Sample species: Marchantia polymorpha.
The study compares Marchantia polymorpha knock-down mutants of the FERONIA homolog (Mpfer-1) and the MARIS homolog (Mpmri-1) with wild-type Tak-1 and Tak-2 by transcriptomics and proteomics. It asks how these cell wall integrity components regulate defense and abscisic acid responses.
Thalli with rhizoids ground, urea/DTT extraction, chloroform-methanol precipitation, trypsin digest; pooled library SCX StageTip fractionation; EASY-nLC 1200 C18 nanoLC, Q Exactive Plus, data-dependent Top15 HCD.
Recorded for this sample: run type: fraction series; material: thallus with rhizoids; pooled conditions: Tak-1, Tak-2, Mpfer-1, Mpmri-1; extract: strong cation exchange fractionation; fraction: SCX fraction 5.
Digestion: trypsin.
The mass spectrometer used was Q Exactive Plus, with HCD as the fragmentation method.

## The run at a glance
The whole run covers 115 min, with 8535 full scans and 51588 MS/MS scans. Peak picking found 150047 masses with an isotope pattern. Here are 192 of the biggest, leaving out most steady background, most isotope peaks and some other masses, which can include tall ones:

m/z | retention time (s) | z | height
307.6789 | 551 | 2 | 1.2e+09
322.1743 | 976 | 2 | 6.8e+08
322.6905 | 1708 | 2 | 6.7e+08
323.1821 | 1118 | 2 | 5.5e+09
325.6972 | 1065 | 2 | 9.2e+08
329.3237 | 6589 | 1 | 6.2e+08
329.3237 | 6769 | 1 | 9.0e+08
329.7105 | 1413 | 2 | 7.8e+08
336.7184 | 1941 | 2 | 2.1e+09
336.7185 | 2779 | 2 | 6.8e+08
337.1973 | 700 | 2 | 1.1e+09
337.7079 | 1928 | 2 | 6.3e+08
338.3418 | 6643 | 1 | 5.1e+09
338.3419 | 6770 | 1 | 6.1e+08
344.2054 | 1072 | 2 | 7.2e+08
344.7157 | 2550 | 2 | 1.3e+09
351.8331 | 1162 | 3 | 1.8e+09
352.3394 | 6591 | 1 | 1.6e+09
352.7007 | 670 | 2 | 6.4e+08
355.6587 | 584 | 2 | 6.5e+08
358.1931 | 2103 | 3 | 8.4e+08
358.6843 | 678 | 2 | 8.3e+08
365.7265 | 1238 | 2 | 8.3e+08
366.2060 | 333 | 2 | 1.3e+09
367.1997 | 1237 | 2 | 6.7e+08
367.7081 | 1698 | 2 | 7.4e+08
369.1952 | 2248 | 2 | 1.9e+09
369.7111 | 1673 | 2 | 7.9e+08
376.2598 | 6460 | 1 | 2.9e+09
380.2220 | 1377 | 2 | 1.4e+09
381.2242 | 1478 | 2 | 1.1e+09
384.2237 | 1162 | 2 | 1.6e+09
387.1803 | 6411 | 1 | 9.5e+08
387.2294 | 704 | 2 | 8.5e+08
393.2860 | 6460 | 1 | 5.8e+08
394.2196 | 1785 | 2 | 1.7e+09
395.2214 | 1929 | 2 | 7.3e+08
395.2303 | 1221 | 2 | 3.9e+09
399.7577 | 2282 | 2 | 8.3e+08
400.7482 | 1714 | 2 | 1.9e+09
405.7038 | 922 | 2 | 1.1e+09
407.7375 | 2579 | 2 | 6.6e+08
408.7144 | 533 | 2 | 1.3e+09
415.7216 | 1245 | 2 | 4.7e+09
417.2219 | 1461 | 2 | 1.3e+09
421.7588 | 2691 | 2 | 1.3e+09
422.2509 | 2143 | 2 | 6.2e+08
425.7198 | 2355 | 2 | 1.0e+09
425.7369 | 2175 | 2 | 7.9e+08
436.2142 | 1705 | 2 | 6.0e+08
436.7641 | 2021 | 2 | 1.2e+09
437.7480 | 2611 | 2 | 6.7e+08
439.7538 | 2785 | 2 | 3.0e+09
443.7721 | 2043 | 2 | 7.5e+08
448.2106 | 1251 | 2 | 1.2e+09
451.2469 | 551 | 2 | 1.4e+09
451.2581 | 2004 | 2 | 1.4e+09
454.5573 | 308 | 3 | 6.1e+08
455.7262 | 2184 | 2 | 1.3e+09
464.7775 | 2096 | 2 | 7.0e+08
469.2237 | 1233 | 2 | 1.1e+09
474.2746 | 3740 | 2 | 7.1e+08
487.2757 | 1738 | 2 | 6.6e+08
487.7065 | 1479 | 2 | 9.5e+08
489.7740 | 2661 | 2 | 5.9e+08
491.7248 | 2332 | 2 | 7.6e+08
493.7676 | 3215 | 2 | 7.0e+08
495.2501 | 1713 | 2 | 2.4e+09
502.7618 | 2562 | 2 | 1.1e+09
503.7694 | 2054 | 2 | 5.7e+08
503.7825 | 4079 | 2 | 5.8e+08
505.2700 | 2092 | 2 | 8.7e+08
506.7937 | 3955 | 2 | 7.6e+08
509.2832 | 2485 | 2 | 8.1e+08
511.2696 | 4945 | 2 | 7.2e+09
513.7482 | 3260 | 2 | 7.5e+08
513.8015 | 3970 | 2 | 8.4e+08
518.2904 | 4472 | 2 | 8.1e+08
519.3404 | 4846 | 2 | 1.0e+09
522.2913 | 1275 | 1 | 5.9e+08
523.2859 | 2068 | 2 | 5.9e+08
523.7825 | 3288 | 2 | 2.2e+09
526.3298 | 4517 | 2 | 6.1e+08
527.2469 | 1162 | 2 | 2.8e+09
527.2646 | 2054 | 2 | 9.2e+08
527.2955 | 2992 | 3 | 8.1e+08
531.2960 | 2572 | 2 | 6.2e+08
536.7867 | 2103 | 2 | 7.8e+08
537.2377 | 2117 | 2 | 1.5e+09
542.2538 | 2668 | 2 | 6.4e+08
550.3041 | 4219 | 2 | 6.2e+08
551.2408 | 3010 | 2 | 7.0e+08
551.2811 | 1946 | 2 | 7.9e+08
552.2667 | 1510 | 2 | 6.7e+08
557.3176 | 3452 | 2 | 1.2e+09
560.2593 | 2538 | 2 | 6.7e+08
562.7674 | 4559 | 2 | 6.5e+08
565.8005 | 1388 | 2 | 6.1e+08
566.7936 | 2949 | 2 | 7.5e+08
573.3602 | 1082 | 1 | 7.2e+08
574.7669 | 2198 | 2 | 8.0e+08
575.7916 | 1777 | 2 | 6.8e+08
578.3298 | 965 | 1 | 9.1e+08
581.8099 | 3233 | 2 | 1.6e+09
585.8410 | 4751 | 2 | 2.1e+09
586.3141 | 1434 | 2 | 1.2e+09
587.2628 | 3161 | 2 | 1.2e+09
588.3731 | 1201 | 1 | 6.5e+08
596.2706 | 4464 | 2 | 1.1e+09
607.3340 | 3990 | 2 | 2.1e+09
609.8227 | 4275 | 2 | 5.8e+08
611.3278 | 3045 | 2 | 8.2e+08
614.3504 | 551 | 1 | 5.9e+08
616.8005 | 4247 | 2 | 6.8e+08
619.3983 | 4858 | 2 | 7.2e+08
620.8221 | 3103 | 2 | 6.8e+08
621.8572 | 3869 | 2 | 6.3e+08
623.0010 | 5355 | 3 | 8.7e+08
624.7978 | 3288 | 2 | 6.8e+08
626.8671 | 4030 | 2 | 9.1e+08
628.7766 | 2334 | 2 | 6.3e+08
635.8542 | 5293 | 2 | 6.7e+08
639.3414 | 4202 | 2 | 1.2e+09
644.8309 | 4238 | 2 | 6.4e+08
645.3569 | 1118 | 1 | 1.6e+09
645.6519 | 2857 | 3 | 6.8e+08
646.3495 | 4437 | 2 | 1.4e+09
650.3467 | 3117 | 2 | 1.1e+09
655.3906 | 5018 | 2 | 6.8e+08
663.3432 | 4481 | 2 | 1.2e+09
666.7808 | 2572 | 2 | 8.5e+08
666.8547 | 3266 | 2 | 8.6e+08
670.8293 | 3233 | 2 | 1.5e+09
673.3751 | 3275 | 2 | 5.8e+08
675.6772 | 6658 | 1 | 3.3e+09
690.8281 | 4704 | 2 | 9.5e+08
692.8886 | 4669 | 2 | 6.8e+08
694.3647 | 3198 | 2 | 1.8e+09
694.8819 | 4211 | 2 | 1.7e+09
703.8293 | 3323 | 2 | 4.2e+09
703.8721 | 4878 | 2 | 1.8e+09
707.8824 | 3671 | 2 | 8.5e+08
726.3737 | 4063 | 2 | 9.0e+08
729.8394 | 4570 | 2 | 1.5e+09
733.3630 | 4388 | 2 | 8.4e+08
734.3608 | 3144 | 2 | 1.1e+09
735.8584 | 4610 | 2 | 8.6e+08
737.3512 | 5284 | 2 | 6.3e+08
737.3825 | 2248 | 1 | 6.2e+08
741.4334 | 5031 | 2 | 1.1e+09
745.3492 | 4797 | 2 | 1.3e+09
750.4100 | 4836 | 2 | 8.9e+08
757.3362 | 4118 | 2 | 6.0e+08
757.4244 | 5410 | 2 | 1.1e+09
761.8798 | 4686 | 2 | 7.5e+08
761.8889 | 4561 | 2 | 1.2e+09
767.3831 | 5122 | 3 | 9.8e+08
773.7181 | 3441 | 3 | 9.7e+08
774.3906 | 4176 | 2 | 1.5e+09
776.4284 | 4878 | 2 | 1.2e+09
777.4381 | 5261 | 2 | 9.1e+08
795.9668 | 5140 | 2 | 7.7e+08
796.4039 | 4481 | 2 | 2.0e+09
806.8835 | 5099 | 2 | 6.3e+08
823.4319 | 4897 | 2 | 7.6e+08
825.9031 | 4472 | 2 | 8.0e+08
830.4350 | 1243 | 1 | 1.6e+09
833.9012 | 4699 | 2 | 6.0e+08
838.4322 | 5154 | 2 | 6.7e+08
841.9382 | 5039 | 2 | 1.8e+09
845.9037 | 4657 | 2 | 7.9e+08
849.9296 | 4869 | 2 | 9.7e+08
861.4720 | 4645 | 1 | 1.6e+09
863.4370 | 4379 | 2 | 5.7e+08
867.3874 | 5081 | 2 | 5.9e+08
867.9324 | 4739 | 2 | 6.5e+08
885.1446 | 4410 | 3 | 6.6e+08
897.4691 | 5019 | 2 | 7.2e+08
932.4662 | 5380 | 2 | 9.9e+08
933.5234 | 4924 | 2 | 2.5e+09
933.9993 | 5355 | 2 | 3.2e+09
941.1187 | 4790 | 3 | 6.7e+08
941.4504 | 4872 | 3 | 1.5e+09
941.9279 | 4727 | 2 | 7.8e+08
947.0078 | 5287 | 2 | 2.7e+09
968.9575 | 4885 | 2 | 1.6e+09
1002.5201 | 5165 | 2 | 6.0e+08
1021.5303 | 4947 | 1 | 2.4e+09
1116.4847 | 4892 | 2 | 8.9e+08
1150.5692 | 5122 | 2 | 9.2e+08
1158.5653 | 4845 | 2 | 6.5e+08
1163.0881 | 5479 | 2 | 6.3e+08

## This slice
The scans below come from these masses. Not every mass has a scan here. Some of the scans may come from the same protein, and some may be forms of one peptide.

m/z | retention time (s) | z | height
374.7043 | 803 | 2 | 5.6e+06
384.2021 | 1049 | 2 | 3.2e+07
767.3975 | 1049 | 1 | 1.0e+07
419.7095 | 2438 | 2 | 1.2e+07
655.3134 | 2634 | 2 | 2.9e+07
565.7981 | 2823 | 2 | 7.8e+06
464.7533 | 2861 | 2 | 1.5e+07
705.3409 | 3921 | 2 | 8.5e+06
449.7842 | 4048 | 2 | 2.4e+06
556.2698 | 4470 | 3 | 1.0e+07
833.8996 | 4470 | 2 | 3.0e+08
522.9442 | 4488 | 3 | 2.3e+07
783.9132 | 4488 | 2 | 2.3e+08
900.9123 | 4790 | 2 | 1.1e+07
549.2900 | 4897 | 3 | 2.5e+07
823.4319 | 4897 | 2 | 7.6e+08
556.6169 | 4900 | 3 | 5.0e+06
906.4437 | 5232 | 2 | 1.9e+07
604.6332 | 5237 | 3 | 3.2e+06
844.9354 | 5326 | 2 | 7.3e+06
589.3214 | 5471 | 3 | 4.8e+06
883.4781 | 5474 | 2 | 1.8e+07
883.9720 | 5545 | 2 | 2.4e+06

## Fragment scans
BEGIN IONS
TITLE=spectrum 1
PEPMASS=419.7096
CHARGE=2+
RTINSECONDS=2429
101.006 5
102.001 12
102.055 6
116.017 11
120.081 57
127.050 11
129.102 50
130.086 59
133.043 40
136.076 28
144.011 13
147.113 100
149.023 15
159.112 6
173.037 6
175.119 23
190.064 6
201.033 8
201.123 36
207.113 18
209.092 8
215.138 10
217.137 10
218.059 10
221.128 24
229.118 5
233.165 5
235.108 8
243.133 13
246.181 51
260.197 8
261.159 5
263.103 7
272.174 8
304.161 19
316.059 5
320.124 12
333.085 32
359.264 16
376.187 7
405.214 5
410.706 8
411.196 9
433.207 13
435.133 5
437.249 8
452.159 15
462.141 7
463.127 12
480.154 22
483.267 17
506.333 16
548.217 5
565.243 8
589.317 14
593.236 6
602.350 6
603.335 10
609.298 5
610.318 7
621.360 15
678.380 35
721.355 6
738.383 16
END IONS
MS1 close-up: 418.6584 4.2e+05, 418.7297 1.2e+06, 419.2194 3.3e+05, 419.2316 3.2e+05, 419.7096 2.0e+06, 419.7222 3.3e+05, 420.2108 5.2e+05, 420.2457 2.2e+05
Best hit: C(cam)GDFIVK, 99%
Source protein: Enoyl reductase (ER) domain-containing protein (AXG93_2528s2020, A0A176WPT1)
What each peak is: [(147.113, "y1+"), (246.181, "y2+"), (359.264, "y3+"), (506.333, "y4+"), (621.360, "y5+"), (678.380, "y6+"), (218.059, "b2+"), (333.085, "b3+"), (480.154, "b4+"), (593.236, "b5+"), (129.102, "y1-H2O+"), (130.086, "y1-NH3+"), (462.141, "b4-H2O+"), (133.043, "a1+"), (190.064, "a2+"), (452.159, "a4+"), (565.243, "a5+"), (410.706, "parent-H2O++"), (411.196, "parent-NH3++"), (233.165, "internal FI-CO"), (235.108, "internal DF-CO"), (261.159, "internal FI"), (263.103, "internal DF"), (320.124, "internal GDF"), (376.187, "internal DFI"), (433.207, "internal GDFI"), (120.081, "F immonium")]

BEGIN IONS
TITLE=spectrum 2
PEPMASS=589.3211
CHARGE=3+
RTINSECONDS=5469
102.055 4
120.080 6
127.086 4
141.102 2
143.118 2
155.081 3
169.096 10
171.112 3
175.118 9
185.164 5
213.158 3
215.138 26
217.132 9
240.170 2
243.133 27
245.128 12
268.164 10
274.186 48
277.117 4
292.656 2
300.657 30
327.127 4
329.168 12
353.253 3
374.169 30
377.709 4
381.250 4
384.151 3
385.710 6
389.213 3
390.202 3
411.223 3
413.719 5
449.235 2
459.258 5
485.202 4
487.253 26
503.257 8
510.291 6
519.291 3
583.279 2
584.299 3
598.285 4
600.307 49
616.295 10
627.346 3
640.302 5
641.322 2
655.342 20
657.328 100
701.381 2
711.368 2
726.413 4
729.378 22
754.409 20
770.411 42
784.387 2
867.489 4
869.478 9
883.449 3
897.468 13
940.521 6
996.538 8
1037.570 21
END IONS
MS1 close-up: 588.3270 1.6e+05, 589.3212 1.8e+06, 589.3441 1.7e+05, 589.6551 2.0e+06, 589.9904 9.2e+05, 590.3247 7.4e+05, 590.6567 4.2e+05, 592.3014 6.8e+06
Best hit: IEPFELPAVLGPNDVR, 99%
Source protein: Enoyl reductase (ER) domain-containing protein (AXG93_2528s2020, A0A176WPT1)
What each peak is: [(175.118, "y1+"), (274.186, "y2+"), (389.213, "y3+"), (503.257, "y4+"), (600.307, "y5+"), (300.657, "y5++"), (657.328, "y6+"), (329.168, "y6++"), (770.411, "y7+"), (385.710, "y7++"), (869.478, "y8+"), (940.521, "y9+"), (1037.570, "y10+"), (519.291, "y10++"), (243.133, "b2+"), (487.253, "b4+"), (616.295, "b5+"), (729.378, "b6+"), (897.468, "b8+"), (996.538, "b9+"), (583.279, "y5-NH3+"), (640.302, "y6-NH3+"), (598.285, "b5-H2O+"), (711.368, "b6-H2O+"), (215.138, "a2+"), (459.258, "a4+"), (701.381, "a6+"), (127.086, "internal GP-CO"), (141.102, "internal PA-CO"), (143.118, "internal AV-CO"), (155.081, "internal GP"), (169.096, "internal PA"), (171.112, "internal AV"), (185.164, "internal VL-CO"), (213.158, "internal VL"), (217.132, "internal PF-CO"), (245.128, "internal PF"), (268.164, "internal PAV"), (277.117, "internal FE"), (327.127, "internal PND"), (374.169, "internal EPF"), (381.250, "internal LPAV"), (384.151, "internal GPND"), (390.202, "internal FEL"), (411.223, "internal ELPA"), (655.342, "internal PFELPA"), (102.055, "E immonium"), (120.080, "F immonium")]

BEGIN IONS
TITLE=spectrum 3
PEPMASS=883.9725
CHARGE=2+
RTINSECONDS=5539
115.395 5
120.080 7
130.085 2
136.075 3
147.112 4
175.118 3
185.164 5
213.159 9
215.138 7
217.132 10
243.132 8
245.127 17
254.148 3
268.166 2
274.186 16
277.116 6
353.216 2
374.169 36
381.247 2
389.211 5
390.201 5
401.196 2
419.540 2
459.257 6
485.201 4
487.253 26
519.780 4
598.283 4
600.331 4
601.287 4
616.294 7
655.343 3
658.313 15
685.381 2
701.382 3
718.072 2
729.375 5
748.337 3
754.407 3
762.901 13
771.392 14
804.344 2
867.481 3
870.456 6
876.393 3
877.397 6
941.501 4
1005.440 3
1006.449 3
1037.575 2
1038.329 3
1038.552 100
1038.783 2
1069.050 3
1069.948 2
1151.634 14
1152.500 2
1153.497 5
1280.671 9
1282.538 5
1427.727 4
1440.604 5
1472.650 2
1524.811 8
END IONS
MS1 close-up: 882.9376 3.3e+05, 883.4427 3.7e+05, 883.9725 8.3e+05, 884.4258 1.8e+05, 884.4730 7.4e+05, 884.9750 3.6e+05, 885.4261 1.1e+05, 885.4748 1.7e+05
Against scan 2, the neutral mass is about 0.99 Da heavier. The peaks in common include scan 2's b2+, b4+, b5+, b6+, y1+, y2+ and y3+. Shifted by that mass: that scan's y5+ to 601.287, y6+ to 658.313, y7+ to 771.392, y8+ to 870.456, y9+ to 941.501.
Best hit: IEPFELPAVLGPN(deam)DVR, 98%
Source protein: Enoyl reductase (ER) domain-containing protein (AXG93_2528s2020, A0A176WPT1)
What each peak is: [(175.118, "y1+"), (274.186, "y2+"), (389.211, "y3+"), (601.287, "y5+"), (658.313, "y6+"), (771.392, "y7+"), (870.456, "y8+"), (941.501, "y9+"), (1038.552, "y10+"), (519.780, "y10++"), (1151.634, "y11+"), (1280.671, "y12+"), (1427.727, "y13+"), (1524.811, "y14+"), (762.901, "y14++"), (243.132, "b2+"), (487.253, "b4+"), (616.294, "b5+"), (729.375, "b6+"), (598.283, "b5-H2O+"), (215.138, "a2+"), (459.257, "a4+"), (701.382, "a6+"), (185.164, "internal VL-CO"), (213.159, "internal VL"), (217.132, "internal PF-CO"), (245.127, "internal PF"), (268.166, "internal PAV"), (277.116, "internal FE"), (374.169, "internal EPF"), (381.247, "internal LPAV"), (390.201, "internal FEL"), (655.343, "internal PFELPA"), (120.080, "F immonium")]

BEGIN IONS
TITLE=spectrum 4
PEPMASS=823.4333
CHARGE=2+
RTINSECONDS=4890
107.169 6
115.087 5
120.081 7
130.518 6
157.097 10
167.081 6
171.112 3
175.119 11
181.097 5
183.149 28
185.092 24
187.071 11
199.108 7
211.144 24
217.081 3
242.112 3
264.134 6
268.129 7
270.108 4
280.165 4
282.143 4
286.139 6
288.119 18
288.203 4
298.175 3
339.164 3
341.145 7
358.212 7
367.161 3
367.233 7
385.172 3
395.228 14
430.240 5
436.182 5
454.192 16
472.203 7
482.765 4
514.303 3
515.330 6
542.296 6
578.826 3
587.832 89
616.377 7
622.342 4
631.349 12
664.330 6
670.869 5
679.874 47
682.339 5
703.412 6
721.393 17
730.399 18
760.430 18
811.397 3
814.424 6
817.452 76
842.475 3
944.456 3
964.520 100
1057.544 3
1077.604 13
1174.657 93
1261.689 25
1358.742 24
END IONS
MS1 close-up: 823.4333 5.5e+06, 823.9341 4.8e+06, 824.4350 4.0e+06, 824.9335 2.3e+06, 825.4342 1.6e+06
Best hit: ADTPSPIFGGSTGGLLR, 99%
Source protein: Photosystem I reaction center subunit II, chloroplastic (AXG93_3017s1420, A0A176WIF1)
What each peak is: [(175.119, "y1+"), (288.203, "y2+"), (515.330, "y5+"), (616.377, "y6+"), (703.412, "y7+"), (760.430, "y8+"), (817.452, "y9+"), (964.520, "y10+"), (482.765, "y10++"), (1077.604, "y11+"), (1174.657, "y12+"), (587.832, "y12++"), (1261.689, "y13+"), (631.349, "y13++"), (1358.742, "y14+"), (679.874, "y14++"), (730.399, "y15++"), (187.071, "b2+"), (288.119, "b3+"), (385.172, "b4+"), (472.203, "b5+"), (682.339, "b7+"), (578.826, "y12-H2O++"), (622.342, "y13-H2O++"), (670.869, "y14-H2O++"), (721.393, "y15-H2O++"), (270.108, "b3-H2O+"), (367.161, "b4-H2O+"), (454.192, "b5-H2O+"), (664.330, "b7-H2O+"), (811.397, "b8-H2O+"), (814.424, "parent-H2O++"), (157.097, "internal PS-CO"), (167.081, "internal PS-H2O"), (171.112, "internal GL"), (181.097, "internal TP-H2O"), (183.149, "internal PI-CO"), (185.092, "internal PS"), (199.108, "internal TP"), (211.144, "internal PI"), (217.081, "internal DT"), (264.134, "internal PSP-H2O"), (268.129, "internal TPS-H2O"), (280.165, "internal SPI-H2O"), (282.143, "internal PSP"), (286.139, "internal TPS"), (298.175, "internal SPI"), (358.212, "internal PIF"), (395.228, "internal PSPI"), (542.296, "internal PSPIF"), (120.081, "F immonium")]

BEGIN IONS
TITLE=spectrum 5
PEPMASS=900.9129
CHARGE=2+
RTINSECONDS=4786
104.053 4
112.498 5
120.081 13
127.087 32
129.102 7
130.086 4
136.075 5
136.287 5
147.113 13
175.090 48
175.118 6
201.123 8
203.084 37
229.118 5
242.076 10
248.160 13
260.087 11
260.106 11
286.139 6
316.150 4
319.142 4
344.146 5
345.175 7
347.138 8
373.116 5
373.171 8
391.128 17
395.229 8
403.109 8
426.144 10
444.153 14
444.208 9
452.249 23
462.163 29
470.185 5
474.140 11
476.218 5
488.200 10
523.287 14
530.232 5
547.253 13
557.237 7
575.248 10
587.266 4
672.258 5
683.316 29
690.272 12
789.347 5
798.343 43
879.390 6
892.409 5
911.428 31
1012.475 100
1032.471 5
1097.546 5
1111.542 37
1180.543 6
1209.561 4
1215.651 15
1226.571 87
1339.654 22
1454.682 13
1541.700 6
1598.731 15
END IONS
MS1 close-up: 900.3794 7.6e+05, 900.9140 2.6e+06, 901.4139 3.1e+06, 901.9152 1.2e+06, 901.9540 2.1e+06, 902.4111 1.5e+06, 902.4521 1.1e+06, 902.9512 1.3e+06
Best hit: AMGSDIDVTIDC(cam)AGFTK, 99%
Source protein: Enoyl reductase (ER) domain-containing protein (AXG93_2528s2020, A0A176WPT1)
What each peak is: [(147.113, "y1+"), (248.160, "y2+"), (395.229, "y3+"), (452.249, "y4+"), (523.287, "y5+"), (683.316, "y6+"), (798.343, "y7+"), (911.428, "y8+"), (1012.475, "y9+"), (1111.542, "y10+"), (1226.571, "y11+"), (1339.654, "y12+"), (1454.682, "y13+"), (1541.700, "y14+"), (1598.731, "y15+"), (203.084, "b2+"), (260.106, "b3+"), (347.138, "b4+"), (462.163, "b5+"), (575.248, "b6+"), (690.272, "b7+"), (789.347, "b8+"), (129.102, "y1-H2O+"), (130.086, "y1-NH3+"), (444.153, "b5-H2O+"), (557.237, "b6-H2O+"), (672.258, "b7-H2O+"), (175.090, "a2+"), (319.142, "a4+"), (547.253, "a6+"), (201.123, "internal VT"), (229.118, "internal DI"), (242.076, "internal GSD-H2O"), (260.087, "internal GSD"), (316.150, "internal SDI"), (344.146, "internal DID"), (373.171, "internal GSDI"), (391.128, "internal MGSD"), (104.053, "M immonium"), (120.081, "F immonium")]

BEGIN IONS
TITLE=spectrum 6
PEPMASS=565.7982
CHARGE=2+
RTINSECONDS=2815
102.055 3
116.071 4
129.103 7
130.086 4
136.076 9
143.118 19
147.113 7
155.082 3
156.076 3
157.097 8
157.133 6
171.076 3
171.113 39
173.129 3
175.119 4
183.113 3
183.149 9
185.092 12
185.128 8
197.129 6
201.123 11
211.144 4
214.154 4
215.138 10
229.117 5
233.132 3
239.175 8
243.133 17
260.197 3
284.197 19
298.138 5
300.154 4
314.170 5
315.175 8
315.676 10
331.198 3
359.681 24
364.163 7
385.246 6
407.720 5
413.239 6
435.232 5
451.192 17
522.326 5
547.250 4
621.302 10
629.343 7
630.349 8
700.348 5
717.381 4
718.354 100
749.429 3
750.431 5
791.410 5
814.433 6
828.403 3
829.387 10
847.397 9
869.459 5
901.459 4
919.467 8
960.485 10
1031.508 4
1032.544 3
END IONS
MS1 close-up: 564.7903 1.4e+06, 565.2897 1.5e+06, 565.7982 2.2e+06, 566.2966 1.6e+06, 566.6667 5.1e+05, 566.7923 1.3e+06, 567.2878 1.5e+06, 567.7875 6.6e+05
Best hit: VALEPGISC(cam)GK, 99%
Source protein: Enoyl reductase (ER) domain-containing protein (AXG93_2528s2020, A0A176WPT1)
What each peak is: [(147.113, "y1+"), (364.163, "y3+"), (451.192, "y4+"), (621.302, "y6+"), (718.354, "y7+"), (359.681, "y7++"), (847.397, "y8+"), (960.485, "y9+"), (171.113, "b2+"), (284.197, "b3+"), (413.239, "b4+"), (129.103, "y1-H2O+"), (130.086, "y1-NH3+"), (547.250, "y5-NH3+"), (700.348, "y7-H2O+"), (829.387, "y8-H2O+"), (143.118, "a2+"), (385.246, "a4+"), (155.082, "internal PG"), (157.133, "internal AL-CO"), (173.129, "internal IS-CO"), (183.113, "internal IS-H2O"), (185.128, "internal AL"), (201.123, "internal IS"), (215.138, "internal LE-CO"), (243.133, "internal LE"), (314.170, "internal ALE"), (102.055, "E immonium")]

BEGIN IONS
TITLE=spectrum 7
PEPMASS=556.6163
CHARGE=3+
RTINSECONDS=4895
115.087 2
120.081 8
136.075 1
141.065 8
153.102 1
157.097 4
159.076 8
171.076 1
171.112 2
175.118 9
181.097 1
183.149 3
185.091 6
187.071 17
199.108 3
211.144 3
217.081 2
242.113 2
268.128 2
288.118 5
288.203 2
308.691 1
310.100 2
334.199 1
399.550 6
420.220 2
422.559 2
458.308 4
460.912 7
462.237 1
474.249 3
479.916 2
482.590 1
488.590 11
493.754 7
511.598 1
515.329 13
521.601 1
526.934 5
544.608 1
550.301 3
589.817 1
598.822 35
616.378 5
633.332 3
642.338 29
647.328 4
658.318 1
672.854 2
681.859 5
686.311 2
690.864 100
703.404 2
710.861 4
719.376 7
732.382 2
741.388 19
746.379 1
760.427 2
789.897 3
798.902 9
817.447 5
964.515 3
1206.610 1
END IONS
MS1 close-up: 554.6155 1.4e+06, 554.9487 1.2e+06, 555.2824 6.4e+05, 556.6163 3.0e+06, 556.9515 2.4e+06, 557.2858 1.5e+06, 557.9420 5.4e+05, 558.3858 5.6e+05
Best hit: unknown

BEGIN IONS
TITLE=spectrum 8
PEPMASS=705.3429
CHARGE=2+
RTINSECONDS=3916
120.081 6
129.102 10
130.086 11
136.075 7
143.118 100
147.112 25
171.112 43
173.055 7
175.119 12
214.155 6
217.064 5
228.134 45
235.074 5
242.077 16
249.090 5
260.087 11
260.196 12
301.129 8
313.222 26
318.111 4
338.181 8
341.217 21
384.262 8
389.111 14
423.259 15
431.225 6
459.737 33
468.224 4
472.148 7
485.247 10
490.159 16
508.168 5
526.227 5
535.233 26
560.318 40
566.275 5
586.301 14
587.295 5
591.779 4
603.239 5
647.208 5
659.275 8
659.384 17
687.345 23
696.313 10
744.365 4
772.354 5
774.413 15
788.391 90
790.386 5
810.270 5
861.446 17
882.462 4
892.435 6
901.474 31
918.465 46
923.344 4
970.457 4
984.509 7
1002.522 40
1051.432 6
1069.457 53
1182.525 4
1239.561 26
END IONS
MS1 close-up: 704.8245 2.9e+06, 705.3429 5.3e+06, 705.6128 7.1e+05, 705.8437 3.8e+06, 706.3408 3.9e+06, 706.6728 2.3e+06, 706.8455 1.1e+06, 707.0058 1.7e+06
Best hit: AVGIC(triox)GSDVHYLK, 90%
Source protein: Enoyl reductase (ER) domain-containing protein (AXG93_2528s2020, A0A176WPT1)
What each peak is: [(147.112, "y1+"), (260.196, "y2+"), (423.259, "y3+"), (560.318, "y4+"), (659.384, "y5+"), (774.413, "y6+"), (861.446, "y7+"), (431.225, "y7++"), (918.465, "y8+"), (459.737, "y8++"), (1069.457, "y9+"), (535.233, "y9++"), (591.779, "y10++"), (1239.561, "y11+"), (171.112, "b2+"), (228.134, "b3+"), (341.217, "b4+"), (129.102, "y1-H2O+"), (130.086, "y1-NH3+"), (526.227, "y9-H2O++"), (143.118, "a2+"), (313.222, "a4+"), (242.077, "internal GSD-H2O"), (260.087, "internal GSD"), (301.129, "internal HY"), (136.075, "Y immonium")]

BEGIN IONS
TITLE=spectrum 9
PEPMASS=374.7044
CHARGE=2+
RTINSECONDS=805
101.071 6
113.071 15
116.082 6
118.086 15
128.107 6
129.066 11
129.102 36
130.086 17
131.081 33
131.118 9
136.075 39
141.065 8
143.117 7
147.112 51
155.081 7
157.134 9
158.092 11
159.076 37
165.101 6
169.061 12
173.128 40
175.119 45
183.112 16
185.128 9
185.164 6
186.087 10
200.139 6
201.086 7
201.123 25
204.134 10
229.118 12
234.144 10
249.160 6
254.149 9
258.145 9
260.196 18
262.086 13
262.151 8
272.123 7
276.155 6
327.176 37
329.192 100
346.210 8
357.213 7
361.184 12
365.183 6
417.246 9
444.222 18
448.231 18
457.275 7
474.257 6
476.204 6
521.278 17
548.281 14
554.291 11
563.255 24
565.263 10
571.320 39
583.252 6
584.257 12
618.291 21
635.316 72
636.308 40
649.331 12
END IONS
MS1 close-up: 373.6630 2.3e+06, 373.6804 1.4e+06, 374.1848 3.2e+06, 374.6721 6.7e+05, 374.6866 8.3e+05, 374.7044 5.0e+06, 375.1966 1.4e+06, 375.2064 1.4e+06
Best hit: VTMAAAGK, 99%
Source protein: Photosystem I reaction center subunit II, chloroplastic (AXG93_3017s1420, A0A176WIF1)
What each peak is: [(147.112, "y1+"), (204.134, "y2+"), (346.210, "y4+"), (417.246, "y5+"), (548.281, "y6+"), (649.331, "y7+"), (201.123, "b2+"), (129.102, "y1-H2O+"), (130.086, "y1-NH3+"), (258.145, "y3-NH3+"), (183.112, "b2-H2O+"), (173.128, "a2+")]

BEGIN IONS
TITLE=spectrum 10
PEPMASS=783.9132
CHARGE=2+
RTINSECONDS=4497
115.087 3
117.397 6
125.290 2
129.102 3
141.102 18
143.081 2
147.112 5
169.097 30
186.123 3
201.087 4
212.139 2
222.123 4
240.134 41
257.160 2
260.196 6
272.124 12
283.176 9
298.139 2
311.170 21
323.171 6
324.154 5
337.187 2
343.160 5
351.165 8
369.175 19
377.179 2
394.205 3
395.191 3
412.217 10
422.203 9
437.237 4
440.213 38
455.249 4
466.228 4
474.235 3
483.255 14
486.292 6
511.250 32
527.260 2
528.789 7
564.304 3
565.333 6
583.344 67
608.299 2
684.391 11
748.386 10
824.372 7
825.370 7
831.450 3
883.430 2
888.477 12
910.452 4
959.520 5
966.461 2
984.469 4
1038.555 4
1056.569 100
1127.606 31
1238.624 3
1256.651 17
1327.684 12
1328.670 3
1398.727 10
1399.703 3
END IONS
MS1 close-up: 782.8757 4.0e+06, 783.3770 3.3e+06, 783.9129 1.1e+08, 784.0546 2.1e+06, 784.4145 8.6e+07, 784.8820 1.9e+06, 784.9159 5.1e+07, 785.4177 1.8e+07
Best hit: APAAEAPAGFTPPELK, 99%
Source protein: Photosystem I reaction center subunit II, chloroplastic (AXG93_3017s1420, A0A176WIF1)
What each peak is: [(147.112, "y1+"), (260.196, "y2+"), (486.292, "y4+"), (583.344, "y5+"), (684.391, "y6+"), (888.477, "y8+"), (959.520, "y9+"), (1056.569, "y10+"), (528.789, "y10++"), (1127.606, "y11+"), (564.304, "y11++"), (1256.651, "y12+"), (1327.684, "y13+"), (1398.727, "y14+"), (748.386, "y15++"), (169.097, "b2+"), (240.134, "b3+"), (311.170, "b4+"), (440.213, "b5+"), (511.250, "b6+"), (608.299, "b7+"), (883.430, "b10+"), (984.469, "b11+"), (129.102, "y1-H2O+"), (565.333, "y5-H2O+"), (1038.555, "y10-H2O+"), (222.123, "b3-H2O+"), (422.203, "b5-H2O+"), (966.461, "b11-H2O+"), (141.102, "a2+"), (212.139, "a3+"), (283.176, "a4+"), (412.217, "a5+"), (483.255, "a6+"), (115.087, "internal AA-CO"), (143.081, "internal AA"), (201.087, "internal AE"), (272.124, "internal AAE"), (298.139, "internal EAP"), (324.154, "internal PPE"), (343.160, "internal AAEA"), (369.175, "internal PAAE"), (377.179, "internal AGFT"), (437.237, "internal PPEL"), (474.235, "internal PAGFT")]

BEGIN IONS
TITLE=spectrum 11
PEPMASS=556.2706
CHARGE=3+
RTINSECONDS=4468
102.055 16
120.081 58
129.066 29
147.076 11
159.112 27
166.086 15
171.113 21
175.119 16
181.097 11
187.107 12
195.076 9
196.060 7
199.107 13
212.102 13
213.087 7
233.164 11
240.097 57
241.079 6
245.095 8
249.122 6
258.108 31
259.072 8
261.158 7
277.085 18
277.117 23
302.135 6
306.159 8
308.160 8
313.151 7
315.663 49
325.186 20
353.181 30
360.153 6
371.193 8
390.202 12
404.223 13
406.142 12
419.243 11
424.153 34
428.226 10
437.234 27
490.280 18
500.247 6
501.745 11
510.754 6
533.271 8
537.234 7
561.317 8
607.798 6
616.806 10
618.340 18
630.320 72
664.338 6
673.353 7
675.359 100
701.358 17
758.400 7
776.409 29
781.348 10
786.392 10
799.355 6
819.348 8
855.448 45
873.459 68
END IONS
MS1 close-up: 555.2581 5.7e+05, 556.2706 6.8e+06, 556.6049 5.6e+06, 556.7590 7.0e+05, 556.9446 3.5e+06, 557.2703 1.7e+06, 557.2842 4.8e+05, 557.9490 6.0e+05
Best hit: EQIFEM(ox)PTGGAAIMR, 99%
Source protein: Photosystem I reaction center subunit II, chloroplastic (AXG93_3017s1420, A0A176WIF1)
What each peak is: [(175.119, "y1+"), (306.159, "y2+"), (419.243, "y3+"), (490.280, "y4+"), (561.317, "y5+"), (618.340, "y6+"), (675.359, "y7+"), (776.409, "y8+"), (873.459, "y9+"), (437.234, "y9++"), (510.754, "y10++"), (258.108, "b2+"), (371.193, "b3+"), (758.400, "y8-H2O+"), (855.448, "y9-H2O+"), (428.226, "y9-H2O++"), (501.745, "y10-H2O++"), (240.097, "b2-H2O+"), (241.079, "b2-NH3+"), (353.181, "b3-H2O+"), (500.247, "b4-H2O+"), (102.055, "a1+"), (129.066, "internal GA"), (171.113, "internal PT-CO"), (181.097, "internal PT-H2O"), (199.107, "internal PT"), (233.164, "internal IF-CO"), (245.095, "internal M(ox)P"), (249.122, "internal FE-CO"), (259.072, "internal EM(ox)-H2O"), (261.158, "internal IF"), (277.085, "internal EM(ox)"), (277.117, "internal FE"), (313.151, "internal PTGG"), (390.202, "internal IFE"), (406.142, "internal FEM(ox)-H2O"), (424.153, "internal FEM(ox)"), (537.234, "internal IFEM(ox)"), (120.081, "F immonium")]

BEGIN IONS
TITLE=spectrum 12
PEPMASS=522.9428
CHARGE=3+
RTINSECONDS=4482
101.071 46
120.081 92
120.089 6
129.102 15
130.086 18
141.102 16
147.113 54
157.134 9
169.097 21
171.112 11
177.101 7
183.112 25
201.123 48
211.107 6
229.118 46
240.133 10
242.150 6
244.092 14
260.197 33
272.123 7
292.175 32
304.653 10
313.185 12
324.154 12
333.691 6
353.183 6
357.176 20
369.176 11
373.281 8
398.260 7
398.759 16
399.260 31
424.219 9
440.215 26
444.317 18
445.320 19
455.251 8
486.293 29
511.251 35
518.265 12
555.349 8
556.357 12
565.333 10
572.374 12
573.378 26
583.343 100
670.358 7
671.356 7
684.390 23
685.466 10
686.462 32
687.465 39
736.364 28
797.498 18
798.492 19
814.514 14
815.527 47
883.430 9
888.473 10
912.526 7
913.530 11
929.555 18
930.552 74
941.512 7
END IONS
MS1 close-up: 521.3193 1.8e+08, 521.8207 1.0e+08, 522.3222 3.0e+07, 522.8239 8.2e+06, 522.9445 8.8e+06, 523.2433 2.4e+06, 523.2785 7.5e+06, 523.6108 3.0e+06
The same neutral mass as scan 10, at another charge and at about the same time. The peaks in common include scan 10's b6+, b10+, y1+, y2+, y4+, y5+, y6+ and y8+.
Best hit: APAAEAPAGFTPPELK, 99%
Source protein: Photosystem I reaction center subunit II, chloroplastic (AXG93_3017s1420, A0A176WIF1)
What each peak is: [(147.113, "y1+"), (260.197, "y2+"), (486.293, "y4+"), (583.343, "y5+"), (292.175, "y5++"), (684.390, "y6+"), (888.473, "y8+"), (169.097, "b2+"), (240.133, "b3+"), (440.215, "b5+"), (511.251, "b6+"), (736.364, "b9+"), (883.430, "b10+"), (129.102, "y1-H2O+"), (130.086, "y1-NH3+"), (565.333, "y5-H2O+"), (333.691, "y6-H2O++"), (941.512, "y9-H2O+"), (141.102, "a2+"), (272.123, "internal AAE"), (324.154, "internal PPE"), (369.176, "internal PAAE"), (120.081, "F immonium")]

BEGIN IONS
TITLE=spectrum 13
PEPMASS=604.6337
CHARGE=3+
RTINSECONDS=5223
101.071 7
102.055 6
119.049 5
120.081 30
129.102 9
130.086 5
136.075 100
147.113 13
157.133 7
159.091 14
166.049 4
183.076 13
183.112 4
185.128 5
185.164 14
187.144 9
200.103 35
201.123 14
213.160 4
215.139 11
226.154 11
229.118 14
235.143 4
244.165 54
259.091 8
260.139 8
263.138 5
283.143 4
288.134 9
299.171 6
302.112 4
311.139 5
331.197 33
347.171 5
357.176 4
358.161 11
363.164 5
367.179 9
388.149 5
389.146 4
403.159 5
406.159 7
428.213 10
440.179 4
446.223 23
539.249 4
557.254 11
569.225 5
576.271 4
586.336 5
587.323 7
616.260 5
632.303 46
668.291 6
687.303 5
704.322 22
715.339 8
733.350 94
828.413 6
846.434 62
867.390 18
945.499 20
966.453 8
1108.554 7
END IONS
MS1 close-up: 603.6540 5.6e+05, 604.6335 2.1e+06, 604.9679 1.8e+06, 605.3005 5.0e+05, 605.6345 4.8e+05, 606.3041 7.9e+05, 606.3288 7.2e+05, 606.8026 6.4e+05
Best hit: AQVEEFYVITWDSPK, 99%
Source protein: Photosystem I reaction center subunit II, chloroplastic (AXG93_3017s1420, A0A176WIF1)
What each peak is: [(147.113, "y1+"), (244.165, "y2+"), (331.197, "y3+"), (446.223, "y4+"), (632.303, "y5+"), (733.350, "y6+"), (367.179, "y6++"), (846.434, "y7+"), (945.499, "y8+"), (200.103, "b2+"), (299.171, "b3+"), (428.213, "b4+"), (557.254, "b5+"), (704.322, "b6+"), (867.390, "b7+"), (966.453, "b8+"), (129.102, "y1-H2O+"), (130.086, "y1-NH3+"), (226.154, "y2-H2O+"), (715.339, "y6-H2O+"), (183.076, "b2-NH3+"), (539.249, "b5-H2O+"), (687.303, "b6-NH3+"), (185.164, "internal VI-CO"), (187.144, "internal IT-CO"), (201.123, "internal VE-CO"), (213.160, "internal VI"), (215.139, "internal IT"), (229.118, "internal VE"), (235.143, "internal YV-CO"), (259.091, "internal EE"), (260.139, "internal TW-CO"), (263.138, "internal YV"), (283.143, "internal FY-CO"), (288.134, "internal TW"), (302.112, "internal WD"), (311.139, "internal FY"), (357.176, "internal QVE"), (358.161, "internal VEE"), (388.149, "internal EEF-H2O"), (389.146, "internal WDS"), (403.159, "internal TWD"), (406.159, "internal EEF"), (440.179, "internal EFY"), (569.225, "internal EEFY"), (101.071, "Q immonium"), (102.055, "E immonium"), (120.081, "F immonium"), (136.075, "Y immonium"), (159.091, "W immonium")]

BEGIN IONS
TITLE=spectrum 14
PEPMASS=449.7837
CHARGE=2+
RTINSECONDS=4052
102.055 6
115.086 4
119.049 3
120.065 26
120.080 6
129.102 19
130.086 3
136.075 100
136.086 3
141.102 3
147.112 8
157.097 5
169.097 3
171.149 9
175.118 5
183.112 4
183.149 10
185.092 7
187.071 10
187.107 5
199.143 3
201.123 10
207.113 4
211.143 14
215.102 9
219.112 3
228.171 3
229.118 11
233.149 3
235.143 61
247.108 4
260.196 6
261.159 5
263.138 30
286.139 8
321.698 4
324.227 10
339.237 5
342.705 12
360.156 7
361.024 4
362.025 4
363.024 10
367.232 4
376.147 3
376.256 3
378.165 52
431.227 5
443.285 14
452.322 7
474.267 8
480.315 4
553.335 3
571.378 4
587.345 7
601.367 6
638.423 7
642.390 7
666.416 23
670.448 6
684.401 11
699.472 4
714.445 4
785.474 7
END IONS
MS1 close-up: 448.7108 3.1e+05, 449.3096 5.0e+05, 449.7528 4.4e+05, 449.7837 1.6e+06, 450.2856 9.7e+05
Best hit: IDVKPLIT, 99%
Source protein: Enoyl reductase (ER) domain-containing protein (AXG93_2528s2020, A0A176WPT1)
What each peak is: [(120.065, "y1+"), (233.149, "y2+"), (443.285, "y4+"), (571.378, "y5+"), (670.448, "y6+"), (785.474, "y7+"), (229.118, "b2+"), (553.335, "b5+"), (666.416, "b6+"), (102.055, "y1-H2O+"), (201.123, "a2+"), (638.423, "a6+")]

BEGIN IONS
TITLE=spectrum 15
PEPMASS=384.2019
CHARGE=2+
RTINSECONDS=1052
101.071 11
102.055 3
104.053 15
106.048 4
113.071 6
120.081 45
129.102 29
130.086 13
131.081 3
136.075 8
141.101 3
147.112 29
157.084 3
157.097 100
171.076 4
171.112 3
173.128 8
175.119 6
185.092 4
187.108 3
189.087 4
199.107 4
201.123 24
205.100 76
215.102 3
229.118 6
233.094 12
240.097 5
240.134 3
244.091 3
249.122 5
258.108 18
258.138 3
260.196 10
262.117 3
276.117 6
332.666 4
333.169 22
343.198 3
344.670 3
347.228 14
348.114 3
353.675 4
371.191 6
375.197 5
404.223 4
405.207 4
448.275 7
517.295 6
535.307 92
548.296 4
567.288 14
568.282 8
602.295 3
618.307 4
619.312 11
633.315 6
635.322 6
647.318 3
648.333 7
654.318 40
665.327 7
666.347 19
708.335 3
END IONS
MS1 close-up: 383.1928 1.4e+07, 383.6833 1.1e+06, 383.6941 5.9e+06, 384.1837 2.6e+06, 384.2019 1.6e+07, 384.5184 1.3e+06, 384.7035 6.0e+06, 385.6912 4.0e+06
Best hit: TMSTSLK, 99%
Source protein: Enoyl reductase (ER) domain-containing protein (AXG93_2528s2020, A0A176WPT1)
What each peak is: [(147.112, "y1+"), (260.196, "y2+"), (347.228, "y3+"), (448.275, "y4+"), (535.307, "y5+"), (666.347, "y6+"), (233.094, "b2+"), (129.102, "y1-H2O+"), (130.086, "y1-NH3+"), (517.295, "y5-H2O+"), (648.333, "y6-H2O+"), (205.100, "a2+"), (375.197, "parent-H2O++"), (258.108, "internal STS-H2O"), (276.117, "internal STS"), (104.053, "M immonium")]

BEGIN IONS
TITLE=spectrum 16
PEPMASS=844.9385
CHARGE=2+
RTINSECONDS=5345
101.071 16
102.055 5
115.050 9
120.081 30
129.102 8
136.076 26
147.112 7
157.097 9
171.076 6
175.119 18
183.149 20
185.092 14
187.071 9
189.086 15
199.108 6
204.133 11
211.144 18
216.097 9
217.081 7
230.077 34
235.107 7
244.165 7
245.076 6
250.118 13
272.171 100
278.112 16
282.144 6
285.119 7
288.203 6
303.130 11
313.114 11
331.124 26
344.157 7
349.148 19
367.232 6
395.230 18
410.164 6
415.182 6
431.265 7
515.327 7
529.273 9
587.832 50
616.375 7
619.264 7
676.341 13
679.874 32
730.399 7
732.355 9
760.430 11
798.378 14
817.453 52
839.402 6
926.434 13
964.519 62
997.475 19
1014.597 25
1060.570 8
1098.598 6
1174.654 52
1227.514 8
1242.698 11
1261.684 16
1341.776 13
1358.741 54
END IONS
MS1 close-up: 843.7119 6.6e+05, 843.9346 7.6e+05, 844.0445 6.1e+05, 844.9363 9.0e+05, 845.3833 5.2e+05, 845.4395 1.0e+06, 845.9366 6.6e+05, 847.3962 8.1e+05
Relative to scan 4, this peptide measures about 43.01 Da heavier. Recurring here: scan 4's y9+, y10+, y12+, y12++, y13+, y14+, y14++ and y15++. Moved by the same mass: scan 4's b2+ to 230.077, b3+ to 331.124.
Best hit: (carb)-ADTPSPIFGGSTGGLLR, 85%
Source protein: Photosystem I reaction center subunit II, chloroplastic (AXG93_3017s1420, A0A176WIF1)
What each peak is: [(175.119, "y1+"), (288.203, "y2+"), (515.327, "y5+"), (616.375, "y6+"), (760.430, "y8+"), (817.453, "y9+"), (964.519, "y10+"), (1174.654, "y12+"), (587.832, "y12++"), (1261.684, "y13+"), (1358.741, "y14+"), (679.874, "y14++"), (730.399, "y15++"), (115.050, "b1+"), (230.077, "b2+"), (331.124, "b3+"), (1060.570, "y11-NH3+"), (313.114, "b3-H2O+"), (410.164, "b4-H2O+"), (303.130, "a3+"), (157.097, "internal PS-CO"), (171.076, "internal ST-H2O"), (183.149, "internal PI-CO"), (185.092, "internal PS"), (189.086, "internal ST"), (199.108, "internal TP"), (211.144, "internal PI"), (216.097, "internal TGG"), (217.081, "internal DT"), (282.144, "internal PSP"), (349.148, "internal FGGS"), (395.230, "internal PSPI"), (120.081, "F immonium")]

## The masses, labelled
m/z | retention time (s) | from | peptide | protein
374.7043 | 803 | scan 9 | VTMAAAGK | Photosystem I reaction center subunit II, chloroplastic (A0A176WIF1)
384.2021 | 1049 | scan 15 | TMSTSLK | Enoyl reductase (ER) domain-containing protein (A0A176WPT1)
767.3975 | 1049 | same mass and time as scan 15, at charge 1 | TMSTSLK | Enoyl reductase (ER) domain-containing protein (A0A176WPT1)
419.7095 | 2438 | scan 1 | C(cam)GDFIVK | Enoyl reductase (ER) domain-containing protein (A0A176WPT1)
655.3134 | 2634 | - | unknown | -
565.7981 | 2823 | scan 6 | VALEPGISC(cam)GK | Enoyl reductase (ER) domain-containing protein (A0A176WPT1)
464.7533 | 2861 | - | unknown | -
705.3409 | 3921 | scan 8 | AVGIC(triox)GSDVHYLK | Enoyl reductase (ER) domain-containing protein (A0A176WPT1)
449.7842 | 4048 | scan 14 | IDVKPLIT | Enoyl reductase (ER) domain-containing protein (A0A176WPT1)
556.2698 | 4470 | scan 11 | EQIFEM(ox)PTGGAAIMR | Photosystem I reaction center subunit II, chloroplastic (A0A176WIF1)
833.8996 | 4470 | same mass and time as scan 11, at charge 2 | EQIFEM(ox)PTGGAAIMR | Photosystem I reaction center subunit II, chloroplastic (A0A176WIF1)
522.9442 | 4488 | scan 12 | APAAEAPAGFTPPELK | Photosystem I reaction center subunit II, chloroplastic (A0A176WIF1)
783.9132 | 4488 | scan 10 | APAAEAPAGFTPPELK | Photosystem I reaction center subunit II, chloroplastic (A0A176WIF1)
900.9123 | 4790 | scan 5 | AMGSDIDVTIDC(cam)AGFTK | Enoyl reductase (ER) domain-containing protein (A0A176WPT1)
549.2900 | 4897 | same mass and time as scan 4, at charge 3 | ADTPSPIFGGSTGGLLR | Photosystem I reaction center subunit II, chloroplastic (A0A176WIF1)
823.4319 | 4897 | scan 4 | ADTPSPIFGGSTGGLLR | Photosystem I reaction center subunit II, chloroplastic (A0A176WIF1)
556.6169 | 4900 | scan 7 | unknown | -
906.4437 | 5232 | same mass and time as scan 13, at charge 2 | AQVEEFYVITWDSPK | Photosystem I reaction center subunit II, chloroplastic (A0A176WIF1)
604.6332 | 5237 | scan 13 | AQVEEFYVITWDSPK | Photosystem I reaction center subunit II, chloroplastic (A0A176WIF1)
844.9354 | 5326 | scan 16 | (carb)-ADTPSPIFGGSTGGLLR | Photosystem I reaction center subunit II, chloroplastic (A0A176WIF1)
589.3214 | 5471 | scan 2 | IEPFELPAVLGPNDVR | Enoyl reductase (ER) domain-containing protein (A0A176WPT1)
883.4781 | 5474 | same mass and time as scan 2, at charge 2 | IEPFELPAVLGPNDVR | Enoyl reductase (ER) domain-containing protein (A0A176WPT1)
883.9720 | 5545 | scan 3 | IEPFELPAVLGPN(deam)DVR | Enoyl reductase (ER) domain-containing protein (A0A176WPT1)

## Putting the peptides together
- Scans 1, 2, 3, 5, 6, 8, 14 and 15: 7 peptides of Enoyl reductase (ER) domain-containing protein (AXG93_2528s2020, A0A176WPT1). These scans cover residues 34-49, 54-66, 70-76, 105-115, 254-277 and 331-338 of its 368 residues.
- Scans 4, 9, 10, 11, 12, 13 and 16: 5 peptides of Photosystem I reaction center subunit II, chloroplastic (AXG93_3017s1420, A0A176WIF1). These scans cover residues 57-97 and 99-128 of its 226 residues.